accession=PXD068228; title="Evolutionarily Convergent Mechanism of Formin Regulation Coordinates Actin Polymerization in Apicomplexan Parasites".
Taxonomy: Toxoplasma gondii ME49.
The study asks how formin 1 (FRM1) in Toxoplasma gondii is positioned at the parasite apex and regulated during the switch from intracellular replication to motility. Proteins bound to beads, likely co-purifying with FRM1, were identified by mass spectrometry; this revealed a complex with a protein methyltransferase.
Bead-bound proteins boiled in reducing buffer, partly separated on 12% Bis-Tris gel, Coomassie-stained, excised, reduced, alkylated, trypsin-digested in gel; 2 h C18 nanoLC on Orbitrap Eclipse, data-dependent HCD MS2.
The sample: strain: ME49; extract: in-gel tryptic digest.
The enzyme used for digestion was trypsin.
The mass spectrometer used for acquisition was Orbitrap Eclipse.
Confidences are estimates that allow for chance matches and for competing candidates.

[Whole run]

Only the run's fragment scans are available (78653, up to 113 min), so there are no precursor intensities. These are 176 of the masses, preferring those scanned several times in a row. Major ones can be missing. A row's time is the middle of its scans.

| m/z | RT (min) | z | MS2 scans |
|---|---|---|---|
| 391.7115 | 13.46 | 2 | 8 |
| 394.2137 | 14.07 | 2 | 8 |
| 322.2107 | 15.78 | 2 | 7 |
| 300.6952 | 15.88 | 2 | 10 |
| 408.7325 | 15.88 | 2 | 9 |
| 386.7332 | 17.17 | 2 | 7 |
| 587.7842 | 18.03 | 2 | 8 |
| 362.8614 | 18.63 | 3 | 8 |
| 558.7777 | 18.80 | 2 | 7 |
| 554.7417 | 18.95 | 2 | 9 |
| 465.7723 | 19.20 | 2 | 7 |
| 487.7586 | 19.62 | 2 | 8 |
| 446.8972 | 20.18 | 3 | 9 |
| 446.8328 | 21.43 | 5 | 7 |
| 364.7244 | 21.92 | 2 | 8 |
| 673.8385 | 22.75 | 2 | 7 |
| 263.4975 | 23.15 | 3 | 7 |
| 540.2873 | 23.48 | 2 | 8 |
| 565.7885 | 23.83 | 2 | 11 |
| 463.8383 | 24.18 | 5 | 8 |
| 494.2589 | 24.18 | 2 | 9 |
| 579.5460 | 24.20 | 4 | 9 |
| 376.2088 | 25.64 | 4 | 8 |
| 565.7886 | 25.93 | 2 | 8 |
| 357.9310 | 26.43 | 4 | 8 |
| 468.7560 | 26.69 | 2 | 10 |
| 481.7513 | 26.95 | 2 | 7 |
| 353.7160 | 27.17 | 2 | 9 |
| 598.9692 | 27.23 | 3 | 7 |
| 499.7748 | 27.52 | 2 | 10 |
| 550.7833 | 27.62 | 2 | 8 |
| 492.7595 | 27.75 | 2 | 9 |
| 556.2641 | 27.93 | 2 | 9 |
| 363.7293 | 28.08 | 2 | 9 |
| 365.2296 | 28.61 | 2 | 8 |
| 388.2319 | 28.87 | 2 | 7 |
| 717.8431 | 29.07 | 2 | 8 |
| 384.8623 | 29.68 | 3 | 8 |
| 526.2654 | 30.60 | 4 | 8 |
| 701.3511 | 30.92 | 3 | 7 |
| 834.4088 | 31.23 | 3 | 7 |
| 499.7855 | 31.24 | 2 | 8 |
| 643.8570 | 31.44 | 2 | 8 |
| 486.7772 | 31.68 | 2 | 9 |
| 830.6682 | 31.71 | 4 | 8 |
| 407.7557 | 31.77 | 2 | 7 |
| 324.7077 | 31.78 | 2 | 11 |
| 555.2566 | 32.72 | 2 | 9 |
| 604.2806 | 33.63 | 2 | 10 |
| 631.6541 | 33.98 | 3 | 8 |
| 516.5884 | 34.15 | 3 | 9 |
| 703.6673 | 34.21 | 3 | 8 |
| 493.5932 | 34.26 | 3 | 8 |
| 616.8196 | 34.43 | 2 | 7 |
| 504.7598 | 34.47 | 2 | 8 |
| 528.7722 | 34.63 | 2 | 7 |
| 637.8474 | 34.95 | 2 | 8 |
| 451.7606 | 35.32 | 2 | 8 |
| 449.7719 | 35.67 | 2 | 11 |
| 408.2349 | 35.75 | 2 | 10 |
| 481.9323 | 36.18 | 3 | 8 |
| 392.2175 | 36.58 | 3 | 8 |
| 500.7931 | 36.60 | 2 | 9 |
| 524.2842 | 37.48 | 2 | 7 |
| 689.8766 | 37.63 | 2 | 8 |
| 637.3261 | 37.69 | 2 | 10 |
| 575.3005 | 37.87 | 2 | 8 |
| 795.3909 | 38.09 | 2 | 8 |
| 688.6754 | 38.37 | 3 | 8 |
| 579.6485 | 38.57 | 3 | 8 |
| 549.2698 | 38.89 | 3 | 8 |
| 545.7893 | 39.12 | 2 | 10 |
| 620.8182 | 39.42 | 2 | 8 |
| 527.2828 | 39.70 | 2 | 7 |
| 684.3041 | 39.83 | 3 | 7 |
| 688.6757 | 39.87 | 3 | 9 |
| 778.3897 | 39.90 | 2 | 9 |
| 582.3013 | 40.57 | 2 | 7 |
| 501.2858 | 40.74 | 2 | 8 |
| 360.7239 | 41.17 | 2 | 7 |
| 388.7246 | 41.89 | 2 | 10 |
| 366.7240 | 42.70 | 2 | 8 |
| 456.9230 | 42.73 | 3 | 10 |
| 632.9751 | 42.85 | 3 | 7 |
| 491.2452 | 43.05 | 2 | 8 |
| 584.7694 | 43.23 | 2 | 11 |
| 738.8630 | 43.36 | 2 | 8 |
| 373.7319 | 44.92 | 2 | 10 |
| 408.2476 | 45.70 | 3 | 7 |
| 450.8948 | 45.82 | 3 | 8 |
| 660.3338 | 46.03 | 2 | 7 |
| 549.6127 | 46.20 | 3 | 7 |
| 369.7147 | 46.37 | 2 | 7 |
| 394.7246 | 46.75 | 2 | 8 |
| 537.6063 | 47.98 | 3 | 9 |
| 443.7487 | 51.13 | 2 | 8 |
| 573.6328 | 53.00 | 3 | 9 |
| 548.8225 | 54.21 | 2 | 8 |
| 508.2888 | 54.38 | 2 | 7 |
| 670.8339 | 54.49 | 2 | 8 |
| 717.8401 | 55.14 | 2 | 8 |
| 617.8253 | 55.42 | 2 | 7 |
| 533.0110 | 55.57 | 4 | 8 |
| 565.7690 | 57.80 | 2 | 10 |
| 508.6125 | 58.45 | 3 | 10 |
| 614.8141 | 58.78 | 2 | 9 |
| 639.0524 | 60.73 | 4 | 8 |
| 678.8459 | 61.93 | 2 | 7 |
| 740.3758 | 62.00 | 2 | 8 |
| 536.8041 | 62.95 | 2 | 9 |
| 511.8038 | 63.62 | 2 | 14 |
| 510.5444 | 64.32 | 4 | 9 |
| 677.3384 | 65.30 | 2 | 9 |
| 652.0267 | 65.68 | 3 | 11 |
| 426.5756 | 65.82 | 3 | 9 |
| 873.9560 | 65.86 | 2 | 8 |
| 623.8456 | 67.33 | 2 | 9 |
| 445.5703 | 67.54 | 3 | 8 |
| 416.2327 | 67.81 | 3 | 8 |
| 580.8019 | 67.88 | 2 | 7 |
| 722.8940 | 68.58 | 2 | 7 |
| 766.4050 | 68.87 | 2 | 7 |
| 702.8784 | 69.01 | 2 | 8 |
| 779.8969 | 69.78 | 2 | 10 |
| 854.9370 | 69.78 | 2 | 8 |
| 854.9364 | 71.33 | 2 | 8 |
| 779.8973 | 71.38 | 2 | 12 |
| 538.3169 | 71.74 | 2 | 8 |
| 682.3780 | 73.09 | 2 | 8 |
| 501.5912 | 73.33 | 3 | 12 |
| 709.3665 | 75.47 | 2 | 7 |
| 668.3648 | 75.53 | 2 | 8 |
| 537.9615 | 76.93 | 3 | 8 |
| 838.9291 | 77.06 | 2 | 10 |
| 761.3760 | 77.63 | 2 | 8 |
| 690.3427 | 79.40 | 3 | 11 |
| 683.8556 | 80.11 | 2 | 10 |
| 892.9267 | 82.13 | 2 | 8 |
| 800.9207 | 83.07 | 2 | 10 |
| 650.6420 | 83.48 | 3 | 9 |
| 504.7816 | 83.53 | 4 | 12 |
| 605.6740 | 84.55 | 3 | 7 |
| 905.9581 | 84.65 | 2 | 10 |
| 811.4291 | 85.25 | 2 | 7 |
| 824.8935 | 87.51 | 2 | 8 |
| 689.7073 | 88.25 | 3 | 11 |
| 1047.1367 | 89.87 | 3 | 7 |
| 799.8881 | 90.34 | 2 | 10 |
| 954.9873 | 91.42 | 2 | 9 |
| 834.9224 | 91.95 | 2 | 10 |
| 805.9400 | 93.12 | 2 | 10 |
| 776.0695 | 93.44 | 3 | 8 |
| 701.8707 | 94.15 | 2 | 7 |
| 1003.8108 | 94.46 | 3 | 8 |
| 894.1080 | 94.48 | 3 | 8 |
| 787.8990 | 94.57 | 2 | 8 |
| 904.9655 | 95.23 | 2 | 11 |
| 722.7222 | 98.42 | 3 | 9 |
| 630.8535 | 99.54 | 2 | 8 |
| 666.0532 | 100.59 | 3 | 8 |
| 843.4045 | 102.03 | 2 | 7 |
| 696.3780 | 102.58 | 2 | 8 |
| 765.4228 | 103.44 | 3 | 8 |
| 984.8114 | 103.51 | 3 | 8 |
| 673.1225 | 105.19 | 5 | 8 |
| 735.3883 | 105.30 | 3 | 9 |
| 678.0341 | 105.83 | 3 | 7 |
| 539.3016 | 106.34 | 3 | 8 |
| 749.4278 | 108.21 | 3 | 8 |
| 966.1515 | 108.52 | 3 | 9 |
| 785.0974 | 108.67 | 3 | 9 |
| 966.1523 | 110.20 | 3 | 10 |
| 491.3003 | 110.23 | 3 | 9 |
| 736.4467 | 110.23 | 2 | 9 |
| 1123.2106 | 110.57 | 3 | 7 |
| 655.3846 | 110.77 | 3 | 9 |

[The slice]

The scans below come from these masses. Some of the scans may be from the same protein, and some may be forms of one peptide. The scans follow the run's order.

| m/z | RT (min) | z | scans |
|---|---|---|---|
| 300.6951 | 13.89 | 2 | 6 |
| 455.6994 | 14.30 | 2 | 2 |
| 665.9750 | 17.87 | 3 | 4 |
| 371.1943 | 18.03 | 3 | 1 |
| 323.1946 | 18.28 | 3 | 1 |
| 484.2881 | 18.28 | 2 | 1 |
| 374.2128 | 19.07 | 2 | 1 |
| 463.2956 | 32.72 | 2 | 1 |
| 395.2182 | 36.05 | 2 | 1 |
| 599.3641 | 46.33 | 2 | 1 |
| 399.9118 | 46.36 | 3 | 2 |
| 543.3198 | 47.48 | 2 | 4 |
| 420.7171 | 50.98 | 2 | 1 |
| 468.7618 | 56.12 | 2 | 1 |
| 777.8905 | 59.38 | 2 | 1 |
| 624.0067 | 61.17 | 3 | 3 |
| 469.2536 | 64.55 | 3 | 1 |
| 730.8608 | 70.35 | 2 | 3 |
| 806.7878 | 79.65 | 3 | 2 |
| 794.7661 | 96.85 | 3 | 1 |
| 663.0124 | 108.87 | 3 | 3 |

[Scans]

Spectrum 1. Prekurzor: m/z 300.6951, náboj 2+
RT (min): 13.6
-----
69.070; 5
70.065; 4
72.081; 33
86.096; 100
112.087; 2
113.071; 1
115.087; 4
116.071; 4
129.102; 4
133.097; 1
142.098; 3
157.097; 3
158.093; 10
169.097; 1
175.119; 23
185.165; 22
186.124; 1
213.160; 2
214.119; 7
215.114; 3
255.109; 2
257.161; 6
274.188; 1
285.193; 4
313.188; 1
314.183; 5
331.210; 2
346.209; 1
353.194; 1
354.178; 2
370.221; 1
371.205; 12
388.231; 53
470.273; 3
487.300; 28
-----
Candidates, best first: not identified

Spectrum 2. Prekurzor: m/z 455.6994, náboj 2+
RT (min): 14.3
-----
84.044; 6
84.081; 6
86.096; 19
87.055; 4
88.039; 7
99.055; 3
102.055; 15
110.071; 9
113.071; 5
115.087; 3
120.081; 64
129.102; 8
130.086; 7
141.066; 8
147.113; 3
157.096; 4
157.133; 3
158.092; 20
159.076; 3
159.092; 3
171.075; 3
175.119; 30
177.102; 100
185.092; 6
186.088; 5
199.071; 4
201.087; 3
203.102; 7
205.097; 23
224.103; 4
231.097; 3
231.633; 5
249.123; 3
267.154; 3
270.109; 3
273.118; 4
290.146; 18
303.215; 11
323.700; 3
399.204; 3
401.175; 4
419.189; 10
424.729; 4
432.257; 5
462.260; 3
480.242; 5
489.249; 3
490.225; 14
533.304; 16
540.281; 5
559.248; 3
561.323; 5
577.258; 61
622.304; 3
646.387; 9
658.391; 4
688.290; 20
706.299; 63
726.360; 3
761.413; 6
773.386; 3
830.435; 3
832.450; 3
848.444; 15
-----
Candidates, best first: {"GFESAEDR": "very high, 99%"}
Protein: Rab 5 (TGME49_267810, A0A125YT53)
Matched peaks: 84.04 imm(E-H2O); 88.04 imm(D); 102.06 imm(E); 120.08 imm(F); 141.07 int(SA-H2O); 158.09 y1-NH3; 159.08 int(SA); 175.12 y1; 177.10 a2; 201.09 int(AE); 205.10 b2; 273.12 y2-NH3; 290.15 y2; 401.18 y3-H2O; 419.19 y3; 490.23 y4; 559.25 y5-H2O; 577.26 y5; 688.29 y6-H2O; 706.30 y6
Likely co-fragmented peptide: NATTESDLTEKR, 3+, precursor 455.56. Ions: 186.09 b2; 303.22 y2; 432.26 y3; 533.30 y4; 646.39 y5; 761.41 y6; 848.44 y7

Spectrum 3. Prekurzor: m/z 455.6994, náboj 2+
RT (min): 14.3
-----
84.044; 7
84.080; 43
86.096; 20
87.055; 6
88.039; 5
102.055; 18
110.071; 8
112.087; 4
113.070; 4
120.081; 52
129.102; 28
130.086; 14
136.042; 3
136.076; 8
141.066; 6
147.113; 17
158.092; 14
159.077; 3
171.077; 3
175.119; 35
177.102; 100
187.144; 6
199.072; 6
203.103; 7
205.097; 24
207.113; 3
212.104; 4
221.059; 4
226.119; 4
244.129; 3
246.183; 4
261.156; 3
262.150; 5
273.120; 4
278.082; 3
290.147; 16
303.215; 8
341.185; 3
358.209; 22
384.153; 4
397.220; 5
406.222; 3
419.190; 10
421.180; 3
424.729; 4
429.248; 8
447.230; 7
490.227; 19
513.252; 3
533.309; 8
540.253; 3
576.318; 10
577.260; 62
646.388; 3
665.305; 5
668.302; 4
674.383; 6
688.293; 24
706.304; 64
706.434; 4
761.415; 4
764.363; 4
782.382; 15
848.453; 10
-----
The same precursor as scan 2 and at about the same time. Recurring here: that scan's b2, y1, y2, y3, y4, y5 and y6.
Candidates, best first: {"GFESAEDR": "very high, 99%"}
Protein: Rab 5 (TGME49_267810, A0A125YT53)
Matched peaks: 84.04 imm(E-H2O); 88.04 imm(D); 102.06 imm(E); 112.09 imm(R-NH3); 120.08 imm(F); 141.07 int(SA-H2O); 158.09 y1-NH3; 159.08 int(SA); 175.12 y1; 177.10 a2; 205.10 b2; 273.12 y2-NH3; 290.15 y2; 419.19 y3; 490.23 y4; 577.26 y5; 688.29 y6-H2O; 706.30 y6
Likely co-fragmented peptide: NATTESDLTEKR, 3+, precursor 455.56. Ions: 303.22 y2; 533.31 y4; 646.39 y5; 761.42 y6; 848.45 y7

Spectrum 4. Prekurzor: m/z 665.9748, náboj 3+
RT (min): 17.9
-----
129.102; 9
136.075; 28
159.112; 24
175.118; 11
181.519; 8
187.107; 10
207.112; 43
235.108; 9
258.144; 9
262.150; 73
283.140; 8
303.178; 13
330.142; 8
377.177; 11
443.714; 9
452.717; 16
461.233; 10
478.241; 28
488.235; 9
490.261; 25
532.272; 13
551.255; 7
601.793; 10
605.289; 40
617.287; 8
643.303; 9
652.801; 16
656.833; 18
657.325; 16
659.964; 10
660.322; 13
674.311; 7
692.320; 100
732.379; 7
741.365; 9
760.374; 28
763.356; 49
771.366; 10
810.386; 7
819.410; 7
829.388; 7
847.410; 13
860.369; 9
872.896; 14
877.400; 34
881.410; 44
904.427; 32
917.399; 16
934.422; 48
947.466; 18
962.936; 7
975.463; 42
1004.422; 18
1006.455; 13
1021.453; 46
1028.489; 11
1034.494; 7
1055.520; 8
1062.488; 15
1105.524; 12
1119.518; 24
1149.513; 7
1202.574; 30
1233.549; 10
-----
Candidates, best first: {"AYSRPGQSGASGNASDLDSR": "very high, 99%"}
Protein: Rab 5 (TGME49_267810, A0A125YT53)
Matched peaks: 136.08 imm(Y); 175.12 y1; 207.11 a2; 235.11 b2; 262.15 y2; 283.14 int(PGQ); 330.14 int(GQSG); 377.18 y3; 443.71 b9-H2O++; 452.72 b9++; 478.24 b4; 488.24 b10++; 490.26 y4; 551.26 b12-H2O++; 605.29 y5; 617.29 b13++; 652.80 b14++; 674.31 y6-H2O; 692.32 y6; 732.38 a7; 760.37 b7; 763.36 y7; 819.41 a8; 829.39 b8-H2O; 847.41 b8; 860.37 y8-NH3; 872.90 y18-NH3++; 877.40 y8; 881.41 y18++; 904.43 b9; 917.40 y9-NH3; 934.42 y9; 947.47 a10; 962.94 y19++; 975.46 b10; 1004.42 y10-NH3; 1021.45 y10; 1034.49 a11; 1062.49 b11; 1119.52 b12; 1149.51 y12; 1233.55 b13

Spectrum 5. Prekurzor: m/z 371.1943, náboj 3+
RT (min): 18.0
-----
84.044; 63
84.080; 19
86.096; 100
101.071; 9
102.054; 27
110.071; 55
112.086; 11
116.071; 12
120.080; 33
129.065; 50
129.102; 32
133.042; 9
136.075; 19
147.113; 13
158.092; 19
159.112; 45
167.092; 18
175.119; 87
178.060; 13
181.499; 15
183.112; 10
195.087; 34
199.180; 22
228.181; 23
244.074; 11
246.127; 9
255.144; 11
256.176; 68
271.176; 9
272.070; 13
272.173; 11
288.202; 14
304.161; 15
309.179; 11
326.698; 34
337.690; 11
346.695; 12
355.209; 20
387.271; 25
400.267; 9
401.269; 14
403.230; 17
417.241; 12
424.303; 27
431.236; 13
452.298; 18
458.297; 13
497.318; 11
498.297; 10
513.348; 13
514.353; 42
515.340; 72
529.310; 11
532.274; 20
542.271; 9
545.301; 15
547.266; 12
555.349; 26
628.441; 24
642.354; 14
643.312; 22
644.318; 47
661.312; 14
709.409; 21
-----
Candidates, best first: {"EC[Carbamidomethyl]LGHQVIR": "very high, 99%"}
Protein: Chorein N-terminal domain-containing protein (TGME49_291180, S8F0C5)
Matched peaks: 84.04 imm(E-H2O); 86.10 imm(L/I); 101.07 imm(Q); 102.05 a1; 110.07 imm(H); 112.09 imm(R-NH3); 133.04 imm(C(cam)); 158.09 y1-NH3; 175.12 y1; 271.18 y2-NH3; 272.07 b2-H2O; 288.20 y2; 326.70 y5++; 346.70 y6-NH3++; 355.21 y6++; 387.27 y3; 497.32 y4-H2O; 709.41 y6
Likely co-fragmented peptide: RVPVEEVER, 3+, precursor 371.54. Ions: 256.18 b2; 304.16 y2; 403.23 y3; 452.30 b4; 532.27 y4; 661.31 y5

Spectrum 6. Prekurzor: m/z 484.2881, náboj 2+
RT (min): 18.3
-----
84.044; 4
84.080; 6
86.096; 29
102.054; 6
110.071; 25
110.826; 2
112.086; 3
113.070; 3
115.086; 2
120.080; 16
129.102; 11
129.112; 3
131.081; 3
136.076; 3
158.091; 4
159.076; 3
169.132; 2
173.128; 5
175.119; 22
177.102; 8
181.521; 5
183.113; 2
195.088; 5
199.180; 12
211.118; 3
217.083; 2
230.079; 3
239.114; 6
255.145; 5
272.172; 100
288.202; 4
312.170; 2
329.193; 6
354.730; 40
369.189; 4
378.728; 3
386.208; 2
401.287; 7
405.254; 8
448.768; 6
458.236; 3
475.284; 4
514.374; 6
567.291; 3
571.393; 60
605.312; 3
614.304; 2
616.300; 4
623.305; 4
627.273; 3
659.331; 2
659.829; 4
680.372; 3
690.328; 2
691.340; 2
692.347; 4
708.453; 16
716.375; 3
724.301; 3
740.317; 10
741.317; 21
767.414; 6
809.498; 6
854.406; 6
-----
Candidates, best first: {"ASTHGIIIR": "very high, 99%"}
Protein: Chorein N-terminal domain-containing protein (TGME49_291180, S8F0C5)
Matched peaks: 86.10 imm(L/I); 110.07 imm(H); 112.09 imm(R-NH3); 129.11 imm(R); 131.08 a2; 158.09 y1-NH3; 159.08 b2; 175.12 y1; 195.09 int(HG); 211.12 int(TH-CO); 239.11 int(TH); 288.20 y2; 354.73 y6++; 401.29 y3; 405.25 y7++; 448.77 y8++; 475.28 p-H2O++; 514.37 y4; 567.29 b6; 571.39 y5; 680.37 b7; 708.45 y6; 809.50 y7

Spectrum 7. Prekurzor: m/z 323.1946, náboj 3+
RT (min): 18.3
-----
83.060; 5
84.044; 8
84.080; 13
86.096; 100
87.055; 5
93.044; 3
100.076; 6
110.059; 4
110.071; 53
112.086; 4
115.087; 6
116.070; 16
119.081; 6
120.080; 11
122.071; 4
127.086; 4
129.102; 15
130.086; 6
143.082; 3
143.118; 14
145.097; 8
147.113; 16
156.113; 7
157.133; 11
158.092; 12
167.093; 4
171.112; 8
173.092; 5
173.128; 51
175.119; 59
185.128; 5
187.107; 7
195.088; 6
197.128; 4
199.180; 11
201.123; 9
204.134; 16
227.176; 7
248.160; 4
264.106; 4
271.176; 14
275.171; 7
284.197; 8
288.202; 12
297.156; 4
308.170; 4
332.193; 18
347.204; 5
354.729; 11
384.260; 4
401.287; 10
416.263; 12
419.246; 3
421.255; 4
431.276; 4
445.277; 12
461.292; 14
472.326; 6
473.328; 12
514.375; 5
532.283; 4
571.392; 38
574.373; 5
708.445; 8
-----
The same neutral mass as scan 6, at another charge and at about the same time. Recurring here: scan 6's y1, y2, y3, y4, y5, y6 and y6++.
Candidates, best first: {"ASTHGIIIR": "very high, 99%"}
Protein: Chorein N-terminal domain-containing protein (TGME49_291180, S8F0C5)
Matched peaks: 86.10 imm(L/I); 110.07 imm(H); 112.09 imm(R-NH3); 143.12 int(GI-CO); 158.09 y1-NH3; 167.09 int(HG-CO); 171.11 int(GI); 175.12 y1; 195.09 int(HG); 199.18 int(II-CO); 227.18 int(II); 271.18 y2-NH3; 284.20 int(GII); 288.20 y2; 308.17 int(HGI); 354.73 y6++; 384.26 y3-NH3; 401.29 y3; 421.26 int(HGII); 514.38 y4; 571.39 y5; 708.45 y6

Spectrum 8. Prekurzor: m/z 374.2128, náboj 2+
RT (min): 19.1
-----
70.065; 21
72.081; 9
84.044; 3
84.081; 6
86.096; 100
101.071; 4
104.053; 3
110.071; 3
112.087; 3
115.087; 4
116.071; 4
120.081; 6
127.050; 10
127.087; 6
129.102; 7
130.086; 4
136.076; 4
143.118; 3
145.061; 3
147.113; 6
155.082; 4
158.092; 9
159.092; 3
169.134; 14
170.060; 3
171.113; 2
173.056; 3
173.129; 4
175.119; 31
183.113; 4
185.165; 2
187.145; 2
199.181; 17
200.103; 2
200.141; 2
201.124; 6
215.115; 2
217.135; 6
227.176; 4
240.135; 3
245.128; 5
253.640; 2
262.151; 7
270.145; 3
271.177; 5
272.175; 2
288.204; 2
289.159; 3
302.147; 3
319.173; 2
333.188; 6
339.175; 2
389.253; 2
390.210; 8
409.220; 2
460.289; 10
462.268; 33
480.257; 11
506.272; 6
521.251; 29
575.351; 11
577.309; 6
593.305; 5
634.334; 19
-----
Candidates, best first: {"ILMASGR": "very high, 98%"}
Protein: Chorein N-terminal domain-containing protein (TGME49_291180, S8F0C5)
Matched peaks: 86.10 imm(L/I); 104.05 imm(M); 112.09 imm(R-NH3); 127.05 int(SG-H2O); 145.06 int(SG); 158.09 y1-NH3; 175.12 y1; 199.18 a2; 215.12 y2-NH3; 227.18 b2; 302.15 y3-NH3; 319.17 y3; 390.21 y4; 521.25 y5; 634.33 y6

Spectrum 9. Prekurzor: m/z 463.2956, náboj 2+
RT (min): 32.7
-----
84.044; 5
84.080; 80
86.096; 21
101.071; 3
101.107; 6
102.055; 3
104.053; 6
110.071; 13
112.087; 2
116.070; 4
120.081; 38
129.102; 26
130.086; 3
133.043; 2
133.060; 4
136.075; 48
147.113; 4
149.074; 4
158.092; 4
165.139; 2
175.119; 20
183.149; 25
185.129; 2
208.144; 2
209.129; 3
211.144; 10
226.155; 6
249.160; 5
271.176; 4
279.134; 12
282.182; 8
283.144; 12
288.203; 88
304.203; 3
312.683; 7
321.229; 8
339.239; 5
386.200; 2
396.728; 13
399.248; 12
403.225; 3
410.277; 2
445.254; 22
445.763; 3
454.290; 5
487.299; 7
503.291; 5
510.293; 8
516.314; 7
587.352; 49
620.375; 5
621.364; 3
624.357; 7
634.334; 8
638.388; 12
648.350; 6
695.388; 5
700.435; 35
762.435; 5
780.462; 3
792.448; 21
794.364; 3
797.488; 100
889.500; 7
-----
Candidates, best first: {"KPIALDLR": "very high, 99%"}
Protein: Chorein N-terminal domain-containing protein (TGME49_291180, S8F0C5)
Matched peaks: 84.08 imm(K-NH3); 86.10 imm(L/I); 101.11 a1; 112.09 imm(R-NH3); 158.09 y1-NH3; 175.12 y1; 183.15 int(PI-CO); 185.13 int(IA); 208.14 b2-H2O; 209.13 b2-NH3; 211.14 int(PI); 226.16 b2; 271.18 y2-NH3; 282.18 int(PIA); 288.20 y2; 321.23 b3-H2O; 339.24 b3; 386.20 y3-NH3; 399.25 y7++; 410.28 b4; 454.29 p-H2O++; 510.29 int(PIALD); 516.31 y4; 587.35 y5; 620.38 b6-H2O; 621.36 b6-NH3; 638.39 b6; 700.44 y6; 780.46 y7-NH3; 797.49 y7

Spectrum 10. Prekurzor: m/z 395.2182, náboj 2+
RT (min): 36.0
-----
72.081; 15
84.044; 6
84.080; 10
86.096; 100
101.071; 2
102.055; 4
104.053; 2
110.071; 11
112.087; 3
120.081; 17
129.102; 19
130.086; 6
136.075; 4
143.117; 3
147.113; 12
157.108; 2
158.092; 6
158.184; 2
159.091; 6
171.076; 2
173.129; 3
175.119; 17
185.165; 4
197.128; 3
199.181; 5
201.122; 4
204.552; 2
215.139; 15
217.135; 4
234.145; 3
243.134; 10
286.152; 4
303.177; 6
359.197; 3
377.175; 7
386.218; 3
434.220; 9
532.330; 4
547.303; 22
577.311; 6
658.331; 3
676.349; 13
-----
Candidates, best first: {"LELMGAR": "very high, 99%"}
Protein: Chorein N-terminal domain-containing protein (TGME49_291180, S8F0C5)
Matched peaks: 84.04 imm(E-H2O); 86.10 imm(L/I); 102.06 imm(E); 104.05 imm(M); 112.09 imm(R-NH3); 157.11 y1-H2O; 158.09 y1-NH3; 175.12 y1; 215.14 a2; 243.13 b2; 286.15 y3-NH3; 303.18 y3; 386.22 p-H2O++; 434.22 y4; 547.30 y5; 658.33 y6-H2O; 676.35 y6

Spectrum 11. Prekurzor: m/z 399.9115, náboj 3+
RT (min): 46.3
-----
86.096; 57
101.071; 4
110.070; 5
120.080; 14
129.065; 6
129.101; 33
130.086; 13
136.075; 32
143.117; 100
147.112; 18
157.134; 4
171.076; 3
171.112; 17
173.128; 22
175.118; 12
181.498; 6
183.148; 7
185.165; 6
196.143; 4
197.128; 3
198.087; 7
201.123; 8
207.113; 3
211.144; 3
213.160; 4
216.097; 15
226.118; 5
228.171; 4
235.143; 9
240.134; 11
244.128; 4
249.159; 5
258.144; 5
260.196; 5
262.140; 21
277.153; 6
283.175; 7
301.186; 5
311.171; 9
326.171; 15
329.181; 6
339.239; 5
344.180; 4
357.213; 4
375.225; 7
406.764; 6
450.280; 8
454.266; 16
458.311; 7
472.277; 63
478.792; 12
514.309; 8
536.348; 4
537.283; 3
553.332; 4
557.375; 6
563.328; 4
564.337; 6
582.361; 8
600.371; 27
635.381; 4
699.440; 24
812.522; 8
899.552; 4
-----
Candidates, best first: {"GLAGSLVKPLDK": "very high, 99%"}
Protein: Chorein N-terminal domain-containing protein (TGME49_291180, S8F0C5)
Matched peaks: 86.10 imm(L/I); 101.07 int(AG-CO); 129.07 int(AG); 129.10 y1-H2O; 130.09 y1-NH3; 143.12 a2; 147.11 y1; 171.11 b2; 173.13 int(SL-CO); 183.15 int(PL-CO); 185.17 int(LV-CO); 198.09 int(AGS-H2O); 201.12 int(SL); 211.14 int(PL); 213.16 int(LV); 216.10 int(AGS); 228.17 int(VK); 240.13 int(GSL-H2O); 244.13 y2-H2O; 258.14 int(GSL); 262.14 y2; 326.17 int(PLD); 329.18 int(LAGS); 339.24 int(KPL); 357.21 y3-H2O; 375.23 y3; 406.76 y7++; 450.28 y8++; 454.27 y4-H2O; 472.28 y4; 478.79 y9++; 514.31 y10++; 582.36 y5-H2O; 600.37 y5; 699.44 y6; 812.52 y7; 899.55 y8

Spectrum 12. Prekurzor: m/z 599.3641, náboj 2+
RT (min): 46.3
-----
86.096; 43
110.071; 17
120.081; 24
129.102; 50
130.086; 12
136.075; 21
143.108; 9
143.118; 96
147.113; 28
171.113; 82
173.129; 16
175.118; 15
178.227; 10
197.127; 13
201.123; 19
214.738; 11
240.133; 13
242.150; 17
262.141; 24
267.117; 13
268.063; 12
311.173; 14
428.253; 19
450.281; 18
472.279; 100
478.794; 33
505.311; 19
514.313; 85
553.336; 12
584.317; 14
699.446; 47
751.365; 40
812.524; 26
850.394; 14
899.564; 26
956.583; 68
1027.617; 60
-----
Same neutral mass as scan 11, in a different charge state and at about the same time. Shared peaks include that scan's y2, y4, y6, y7, y8, y8++, y9++ and y10++.
Candidates, best first: {"GLAGSLVKPLDK": "very high, 99%"}
Protein: Chorein N-terminal domain-containing protein (TGME49_291180, S8F0C5)
Matched peaks: 86.10 imm(L/I); 129.10 y1-H2O; 130.09 y1-NH3; 143.12 a2; 147.11 y1; 171.11 b2; 173.13 int(SL-CO); 201.12 int(SL); 242.15 b3; 262.14 y2; 450.28 y8++; 472.28 y4; 478.79 y9++; 505.31 y10-H2O++; 514.31 y10++; 699.45 y6; 812.52 y7; 899.56 y8; 956.58 y9; 1027.62 y10

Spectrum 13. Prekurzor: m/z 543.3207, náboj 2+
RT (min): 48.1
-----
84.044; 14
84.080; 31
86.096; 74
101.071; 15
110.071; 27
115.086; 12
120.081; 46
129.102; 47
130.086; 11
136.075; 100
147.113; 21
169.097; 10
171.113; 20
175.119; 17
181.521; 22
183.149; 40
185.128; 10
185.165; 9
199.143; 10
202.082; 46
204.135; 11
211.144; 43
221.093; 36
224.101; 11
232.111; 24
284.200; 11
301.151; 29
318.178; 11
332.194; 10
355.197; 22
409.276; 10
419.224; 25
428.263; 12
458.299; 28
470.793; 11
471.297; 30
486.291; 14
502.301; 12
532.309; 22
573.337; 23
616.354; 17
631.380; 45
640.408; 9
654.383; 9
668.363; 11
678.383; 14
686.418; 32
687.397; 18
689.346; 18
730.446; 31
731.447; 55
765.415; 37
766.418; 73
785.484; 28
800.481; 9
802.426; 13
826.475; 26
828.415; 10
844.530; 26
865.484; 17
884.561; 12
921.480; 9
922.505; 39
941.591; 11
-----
Candidates, best first: {"SNVVIALAGNK": "very high, 99%"}
Protein: Rab 5 (TGME49_267810, A0A125YT53)
Matched peaks: 84.08 imm(K-NH3); 86.10 imm(L/I); 129.10 y1-H2O; 130.09 y1-NH3; 147.11 y1; 202.08 b2; 301.15 b3; 318.18 y3; 502.30 y5; 573.34 y6; 686.42 y7; 785.48 y8; 884.56 y9; 922.51 b10-NH3

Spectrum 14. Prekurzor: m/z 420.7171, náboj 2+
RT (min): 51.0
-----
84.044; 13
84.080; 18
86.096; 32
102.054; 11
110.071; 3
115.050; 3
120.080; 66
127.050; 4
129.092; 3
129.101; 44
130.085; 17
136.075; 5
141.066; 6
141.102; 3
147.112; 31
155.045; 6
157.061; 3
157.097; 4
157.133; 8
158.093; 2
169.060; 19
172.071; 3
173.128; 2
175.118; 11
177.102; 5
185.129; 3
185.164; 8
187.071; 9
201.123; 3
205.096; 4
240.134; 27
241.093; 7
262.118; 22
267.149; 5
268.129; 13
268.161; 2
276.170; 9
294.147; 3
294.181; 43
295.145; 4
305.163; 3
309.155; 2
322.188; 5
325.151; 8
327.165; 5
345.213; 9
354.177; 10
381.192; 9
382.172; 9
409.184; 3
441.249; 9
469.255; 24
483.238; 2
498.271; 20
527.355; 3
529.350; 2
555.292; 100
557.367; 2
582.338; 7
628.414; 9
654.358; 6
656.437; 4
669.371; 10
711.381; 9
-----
Candidates, best first: {"EGVGGFFK": "very high, 99%"}
Protein: Chorein N-terminal domain-containing protein (TGME49_291180, S8F0C5)
Matched peaks: 84.04 imm(E-H2O); 84.08 imm(K-NH3); 102.05 a1; 115.05 int(GG); 120.08 imm(F); 129.10 y1-H2O; 130.09 y1-NH3; 147.11 y1; 157.10 int(GV); 169.06 b2-H2O; 177.10 int(GF-CO); 187.07 b2; 205.10 int(GF); 262.12 int(GGF); 267.15 int(FF-CO); 268.13 b3-H2O; 276.17 y2-H2O; 294.18 y2; 295.15 int(FF); 325.15 b4-H2O; 382.17 b5-H2O; 409.18 int(GGFF); 441.25 y3; 498.27 y4; 555.29 y5; 654.36 y6; 711.38 y7

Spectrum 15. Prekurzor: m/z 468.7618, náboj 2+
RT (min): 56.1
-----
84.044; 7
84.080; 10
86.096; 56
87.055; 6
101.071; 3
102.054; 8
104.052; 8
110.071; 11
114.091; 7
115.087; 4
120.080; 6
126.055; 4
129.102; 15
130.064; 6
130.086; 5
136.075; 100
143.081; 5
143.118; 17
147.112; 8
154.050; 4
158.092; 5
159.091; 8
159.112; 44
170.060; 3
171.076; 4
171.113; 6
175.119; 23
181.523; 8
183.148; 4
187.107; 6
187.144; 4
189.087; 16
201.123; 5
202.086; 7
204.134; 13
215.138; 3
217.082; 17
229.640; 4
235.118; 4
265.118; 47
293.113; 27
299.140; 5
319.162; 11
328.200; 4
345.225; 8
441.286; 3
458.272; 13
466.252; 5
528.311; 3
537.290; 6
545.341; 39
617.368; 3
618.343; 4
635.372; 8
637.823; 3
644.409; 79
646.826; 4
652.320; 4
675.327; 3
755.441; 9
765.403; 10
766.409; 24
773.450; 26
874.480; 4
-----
Candidates, best first: {"YEVSLGLR": "very high, 99%"}
Protein: Chorein N-terminal domain-containing protein (TGME49_291180, S8F0C5)
Matched peaks: 84.04 imm(E-H2O); 86.10 imm(L/I); 102.05 imm(E); 136.08 imm(Y); 143.12 int(LG-CO); 158.09 y1-NH3; 159.11 int(VS-CO); 171.11 int(LG); 175.12 y1; 187.11 int(VS); 201.12 int(SL); 265.12 a2; 293.11 b2; 328.20 y3-NH3; 345.23 y3; 441.29 y4-NH3; 528.31 y5-NH3; 545.34 y5; 644.41 y6; 755.44 y7-H2O; 773.45 y7

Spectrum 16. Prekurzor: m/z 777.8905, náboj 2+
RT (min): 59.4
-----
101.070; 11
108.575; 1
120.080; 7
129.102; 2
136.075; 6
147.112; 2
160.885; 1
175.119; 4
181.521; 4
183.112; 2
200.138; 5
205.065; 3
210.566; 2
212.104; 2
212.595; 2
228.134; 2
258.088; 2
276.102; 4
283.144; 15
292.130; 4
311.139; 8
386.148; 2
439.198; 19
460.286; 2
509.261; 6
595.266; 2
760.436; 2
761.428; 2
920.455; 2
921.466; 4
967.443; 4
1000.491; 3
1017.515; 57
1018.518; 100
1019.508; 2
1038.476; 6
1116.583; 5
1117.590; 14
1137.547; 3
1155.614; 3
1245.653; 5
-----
Candidates, best first: {"FYQVPC[Carbamidomethyl]QTAALTR": "very high, 99%"}
Protein: Chorein N-terminal domain-containing protein (TGME49_291180, S8F0C5)
Matched peaks: 101.07 imm(Q); 120.08 imm(F); 136.08 imm(Y); 175.12 y1; 200.14 int(QV-CO); 228.13 int(QV); 258.09 int(PC[Carbamidomethyl]); 283.14 a2; 292.13 int(YQ); 311.14 b2; 386.15 int(PC[Carbamidomethyl]Q); 439.20 b3; 460.29 y4; 509.26 y9++; 760.44 y7; 920.46 y8; 1000.49 y9-NH3; 1017.52 y9; 1116.58 y10

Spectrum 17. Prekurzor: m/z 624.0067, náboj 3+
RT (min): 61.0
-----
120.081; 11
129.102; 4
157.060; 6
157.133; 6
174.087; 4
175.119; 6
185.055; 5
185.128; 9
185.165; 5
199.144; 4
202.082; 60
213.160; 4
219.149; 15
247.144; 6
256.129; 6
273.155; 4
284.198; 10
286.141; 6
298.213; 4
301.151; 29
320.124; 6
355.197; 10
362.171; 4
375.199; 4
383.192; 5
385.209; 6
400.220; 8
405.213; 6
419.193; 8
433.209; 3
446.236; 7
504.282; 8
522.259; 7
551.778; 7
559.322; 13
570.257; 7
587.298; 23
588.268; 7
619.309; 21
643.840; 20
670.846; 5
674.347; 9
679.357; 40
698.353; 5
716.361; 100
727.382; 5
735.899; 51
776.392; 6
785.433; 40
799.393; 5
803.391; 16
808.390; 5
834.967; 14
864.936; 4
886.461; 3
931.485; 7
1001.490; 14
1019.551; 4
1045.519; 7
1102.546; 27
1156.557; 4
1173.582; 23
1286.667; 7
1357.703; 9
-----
Compared with scan 13, the neutral mass is about 784.37 Da heavier. The peaks in common include that scan's b2 and b3. Shifted by that mass: that scan's y1 to 931.49 (y8 here), y3 to 1102.55 (y10 here), y5 to 1286.67 (y12 here), y6 to 1357.70 (y13 here).
Candidates, best first: {"SNVVIALAGNKEDLAAER": "very high, 99%"}
Protein: Rab 5 (TGME49_267810, A0A125YT53)
Matched peaks: 157.13 int(IA-CO); 174.09 a2; 175.12 y1; 185.06 b2-NH3; 185.13 int(IA); 185.17 int(VI-CO); 199.14 int(VV); 202.08 b2; 213.16 int(VI); 273.16 a3; 284.20 int(VIA); 298.21 int(IAL); 301.15 b3; 375.20 y3; 383.19 b4-NH3; 385.21 int(LAAE); 400.22 b4; 446.24 y4; 551.78 y10++; 559.32 y5; 587.30 y11++; 643.84 y12++; 670.85 y13-NH3++; 674.35 y6; 679.36 y13++; 727.38 y14-NH3++; 735.90 y14++; 785.43 y15++; 803.39 y7; 834.97 y16++; 931.49 y8; 1045.52 y9; 1102.55 y10; 1156.56 y11-NH3; 1173.58 y11; 1286.67 y12; 1357.70 y13

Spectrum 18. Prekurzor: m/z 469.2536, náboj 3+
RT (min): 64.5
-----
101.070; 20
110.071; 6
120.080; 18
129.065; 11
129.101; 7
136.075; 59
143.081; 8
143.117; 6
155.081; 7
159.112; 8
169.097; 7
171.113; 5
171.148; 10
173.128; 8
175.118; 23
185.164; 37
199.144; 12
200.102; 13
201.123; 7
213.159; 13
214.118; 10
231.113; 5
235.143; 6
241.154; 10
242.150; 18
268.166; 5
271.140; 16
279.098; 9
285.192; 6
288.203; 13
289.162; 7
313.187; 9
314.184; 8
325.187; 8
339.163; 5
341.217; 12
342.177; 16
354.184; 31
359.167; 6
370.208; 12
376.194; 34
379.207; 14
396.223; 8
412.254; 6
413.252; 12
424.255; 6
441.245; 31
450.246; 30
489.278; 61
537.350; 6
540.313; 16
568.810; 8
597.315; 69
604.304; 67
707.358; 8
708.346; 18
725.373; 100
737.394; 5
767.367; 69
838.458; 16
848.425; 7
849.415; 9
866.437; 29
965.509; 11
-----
Candidates, best first: {"GAAAAVVVYDISNR": "very high, 99%"}
Protein: Rab 5 (TGME49_267810, A0A125YT53)
Matched peaks: 101.07 a2; 129.07 b2; 136.08 imm(Y); 143.08 int(AA); 143.12 int(AV-CO); 171.11 int(AV); 171.15 int(VV-CO); 173.13 int(IS-CO); 175.12 y1; 199.14 int(VV); 200.10 b3; 201.12 int(IS); 214.12 int(AAA); 242.15 int(AAV); 271.14 b4; 279.10 int(YD); 289.16 y2; 313.19 int(AAAV); 314.18 a5; 342.18 b5; 359.17 y3-NH3; 376.19 y3; 413.25 a6; 441.25 b6; 489.28 y4; 540.31 b7; 604.30 y5; 767.37 y6; 848.43 y7-H2O; 849.42 y7-NH3; 866.44 y7; 965.51 y8
Likely co-fragmented peptide: VLQFAGFR, 2+, precursor 469.27. Ions: 213.16 b2; 341.22 b3; 379.21 y3; 450.25 y4; 597.32 y5; 725.37 y6; 838.46 y7

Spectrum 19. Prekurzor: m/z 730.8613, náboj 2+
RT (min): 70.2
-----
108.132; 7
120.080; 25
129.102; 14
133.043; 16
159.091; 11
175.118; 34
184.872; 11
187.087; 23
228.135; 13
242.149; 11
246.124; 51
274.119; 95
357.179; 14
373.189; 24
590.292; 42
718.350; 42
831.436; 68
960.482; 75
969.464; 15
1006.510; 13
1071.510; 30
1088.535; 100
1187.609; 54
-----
Candidates, best first: {"SWVQELQSVNDR": "very high, 99%"}
Protein: Rab 5 (TGME49_267810, A0A125YT53)
Matched peaks: 159.09 imm(W); 175.12 y1; 228.14 int(VQ); 242.15 int(LQ); 246.12 a2; 274.12 b2; 357.18 int(VQE); 373.19 b3; 590.29 y5; 718.35 y6; 831.44 y7; 960.48 y8; 1071.51 y9-NH3; 1088.54 y9; 1187.61 y10

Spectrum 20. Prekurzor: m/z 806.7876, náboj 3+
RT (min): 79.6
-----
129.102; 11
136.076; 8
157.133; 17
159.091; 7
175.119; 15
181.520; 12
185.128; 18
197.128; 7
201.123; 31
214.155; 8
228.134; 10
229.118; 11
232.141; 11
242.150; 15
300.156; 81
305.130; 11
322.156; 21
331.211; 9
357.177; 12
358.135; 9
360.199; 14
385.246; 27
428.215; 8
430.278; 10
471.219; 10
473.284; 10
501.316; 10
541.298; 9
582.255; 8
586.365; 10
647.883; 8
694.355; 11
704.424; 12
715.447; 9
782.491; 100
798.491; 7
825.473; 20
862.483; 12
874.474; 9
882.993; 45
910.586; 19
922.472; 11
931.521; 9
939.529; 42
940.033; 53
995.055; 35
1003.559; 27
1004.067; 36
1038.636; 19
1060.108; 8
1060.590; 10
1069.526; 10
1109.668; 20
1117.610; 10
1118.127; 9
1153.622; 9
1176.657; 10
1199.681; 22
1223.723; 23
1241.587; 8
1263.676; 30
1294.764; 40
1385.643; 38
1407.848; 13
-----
Candidates, best first: {"LADIQIDNQLANAQKPVLLANR": "very high, 99%"}
Protein: Chorein N-terminal domain-containing protein (TGME49_291180, S8F0C5)
Matched peaks: 157.13 a2; 175.12 y1; 185.13 b2; 197.13 int(PV); 201.12 int(DI-CO); 214.16 int(IQ-CO); 229.12 int(DI); 242.15 int(IQ); 300.16 b3; 357.18 int(DIQ); 358.14 int(DNQ); 360.20 y3; 428.22 int(ADIQ); 471.22 int(QIDN); 473.28 y4; 541.30 b5; 586.37 y5; 647.88 y12++; 704.42 y13++; 782.49 y7; 825.47 y15++; 874.47 y16-NH3++; 882.99 y16++; 910.59 y8; 939.53 y17++; 940.03 y17++ iso1; 995.06 y18-NH3++; 1003.56 y18++; 1004.07 y18++ iso1; 1038.64 y9; 1060.11 y19++; 1109.67 y10; 1117.61 y20++; 1223.72 y11; 1294.76 y12; 1407.85 y13
Likely co-fragmented peptide: WYSSNLM[Oxidation]TLAVVGR, 2+, precursor 806.91. Ions: 232.14 y2; 331.21 y3; 430.28 y4; 501.32 y5; 715.45 y7; 862.48 y8; 1263.68 y12

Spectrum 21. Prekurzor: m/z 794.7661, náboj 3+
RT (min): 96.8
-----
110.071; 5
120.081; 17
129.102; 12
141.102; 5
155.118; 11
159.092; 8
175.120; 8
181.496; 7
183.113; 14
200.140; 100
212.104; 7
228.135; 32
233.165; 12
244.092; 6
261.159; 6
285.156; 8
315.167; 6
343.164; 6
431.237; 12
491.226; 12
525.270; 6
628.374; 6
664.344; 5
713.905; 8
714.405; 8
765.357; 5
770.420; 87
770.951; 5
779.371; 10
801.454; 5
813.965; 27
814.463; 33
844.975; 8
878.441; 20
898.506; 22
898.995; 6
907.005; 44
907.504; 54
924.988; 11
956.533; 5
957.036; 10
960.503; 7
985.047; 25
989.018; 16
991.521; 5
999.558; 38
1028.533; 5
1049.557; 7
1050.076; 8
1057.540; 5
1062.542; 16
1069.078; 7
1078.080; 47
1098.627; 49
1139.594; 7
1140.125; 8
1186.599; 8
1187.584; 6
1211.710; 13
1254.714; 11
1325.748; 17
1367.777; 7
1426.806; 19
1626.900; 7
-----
Candidates, best first: {"NIGEGVWSLTNIVTKPIEGAQR": "very high, 99%"}
Protein: Chorein N-terminal domain-containing protein (TGME49_291180, S8F0C5)
Matched peaks: 159.09 imm(W); 175.12 y1; 200.14 a2; 228.14 b2; 244.09 int(GEG); 285.16 b3; 343.16 int(GEGV); 431.24 y4; 713.91 y13++; 714.41 y13++ iso1; 770.42 y7; 813.97 y15++; 814.46 y15++ iso1; 898.51 y8; 907.01 y16++; 907.50 y16++ iso1; 956.53 y17++; 957.04 y17++ iso1; 985.05 y18++; 999.56 y9; 1049.56 y19++; 1057.54 b10; 1069.08 y20-H2O++; 1078.08 y20++; 1098.63 y10; 1211.71 y11; 1325.75 y12; 1426.81 y13; 1626.90 y15

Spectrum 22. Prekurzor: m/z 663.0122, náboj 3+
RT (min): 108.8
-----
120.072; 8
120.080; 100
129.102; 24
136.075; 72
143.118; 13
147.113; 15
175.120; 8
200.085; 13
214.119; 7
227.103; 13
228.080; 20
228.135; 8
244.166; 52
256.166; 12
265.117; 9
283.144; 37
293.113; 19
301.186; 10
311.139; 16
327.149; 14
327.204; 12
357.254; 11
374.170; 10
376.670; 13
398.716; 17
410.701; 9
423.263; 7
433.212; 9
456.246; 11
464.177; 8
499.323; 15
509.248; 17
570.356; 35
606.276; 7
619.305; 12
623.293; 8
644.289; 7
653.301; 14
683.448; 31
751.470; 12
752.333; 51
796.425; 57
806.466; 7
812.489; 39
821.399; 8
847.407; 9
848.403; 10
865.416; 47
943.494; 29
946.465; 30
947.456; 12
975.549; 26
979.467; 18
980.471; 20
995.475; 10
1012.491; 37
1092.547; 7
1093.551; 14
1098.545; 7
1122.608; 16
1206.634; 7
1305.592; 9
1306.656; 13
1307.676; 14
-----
Candidates, best first: {"TGHNVNELFYEIAAALPK": "very high, 99%"}
Protein: Rab 5 (TGME49_267810, A0A125YT53)
Matched peaks: 120.08 imm(F); 129.10 y1-H2O; 136.08 imm(Y); 147.11 y1; 214.12 int(NV); 244.17 y2; 256.17 int(IAA); 265.12 int(YE-CO); 283.14 int(FY-CO); 293.11 int(YE); 311.14 int(FY); 327.20 int(IAAA); 357.25 y3; 376.67 b7++; 433.21 b8++; 456.25 int(VNEL); 499.32 y5; 509.25 b5; 570.36 y6; 623.29 b6; 644.29 b11-NH3++; 683.45 y7; 752.33 b7; 812.49 y8; 847.41 b8-H2O; 865.42 b8; 943.49 y17++; 975.55 y9; 1012.49 b9; 1122.61 y10

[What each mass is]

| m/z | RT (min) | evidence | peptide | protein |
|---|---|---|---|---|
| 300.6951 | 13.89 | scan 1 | no label | - |
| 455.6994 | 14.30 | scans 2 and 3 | GFESAEDR | Rab 5 (A0A125YT53) |
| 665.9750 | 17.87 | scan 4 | AYSRPGQSGASGNASDLDSR | Rab 5 (A0A125YT53) |
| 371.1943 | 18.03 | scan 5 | EC[Carbamidomethyl]LGHQVIR | Chorein N-terminal domain-containing protein (S8F0C5) |
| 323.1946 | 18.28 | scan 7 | ASTHGIIIR | Chorein N-terminal domain-containing protein (S8F0C5) |
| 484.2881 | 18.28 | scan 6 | ASTHGIIIR | Chorein N-terminal domain-containing protein (S8F0C5) |
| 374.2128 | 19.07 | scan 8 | ILMASGR | Chorein N-terminal domain-containing protein (S8F0C5) |
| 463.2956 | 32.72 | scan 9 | KPIALDLR | Chorein N-terminal domain-containing protein (S8F0C5) |
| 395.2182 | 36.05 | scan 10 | LELMGAR | Chorein N-terminal domain-containing protein (S8F0C5) |
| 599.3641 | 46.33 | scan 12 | GLAGSLVKPLDK | Chorein N-terminal domain-containing protein (S8F0C5) |
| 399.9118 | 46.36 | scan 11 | GLAGSLVKPLDK | Chorein N-terminal domain-containing protein (S8F0C5) |
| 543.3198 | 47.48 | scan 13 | SNVVIALAGNK | Rab 5 (A0A125YT53) |
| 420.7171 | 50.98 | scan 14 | EGVGGFFK | Chorein N-terminal domain-containing protein (S8F0C5) |
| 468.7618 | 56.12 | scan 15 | YEVSLGLR | Chorein N-terminal domain-containing protein (S8F0C5) |
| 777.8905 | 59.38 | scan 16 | FYQVPC[Carbamidomethyl]QTAALTR | Chorein N-terminal domain-containing protein (S8F0C5) |
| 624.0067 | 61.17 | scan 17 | SNVVIALAGNKEDLAAER | Rab 5 (A0A125YT53) |
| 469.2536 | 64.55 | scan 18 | GAAAAVVVYDISNR | Rab 5 (A0A125YT53) |
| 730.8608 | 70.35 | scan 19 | SWVQELQSVNDR | Rab 5 (A0A125YT53) |
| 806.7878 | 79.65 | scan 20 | LADIQIDNQLANAQKPVLLANR | Chorein N-terminal domain-containing protein (S8F0C5) |
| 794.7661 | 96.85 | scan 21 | NIGEGVWSLTNIVTKPIEGAQR | Chorein N-terminal domain-containing protein (S8F0C5) |
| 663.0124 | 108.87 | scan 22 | TGHNVNELFYEIAAALPK | Rab 5 (A0A125YT53) |

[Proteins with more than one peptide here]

- Scans 2, 3, 4, 13, 17, 18, 19 and 22: 7 peptides of Rab 5 (TGME49_267810, A0A125YT53). These scans cover residues 3-30, 116-129, 137-166 and 191-208 of its 241 residues.
- Scans 5, 6, 7, 8, 9, 10, 11, 12, 14, 15, 16, 20 and 21: 11 peptides of Chorein N-terminal domain-containing protein (TGME49_291180, S8F0C5). These scans cover residues 4613-4620, 4627-4634, 4727-4748, 4914-4927, 5037-5066, 5071-5082, 5137-5145, 5224-5232 and 5308-5320 of its 5354 residues.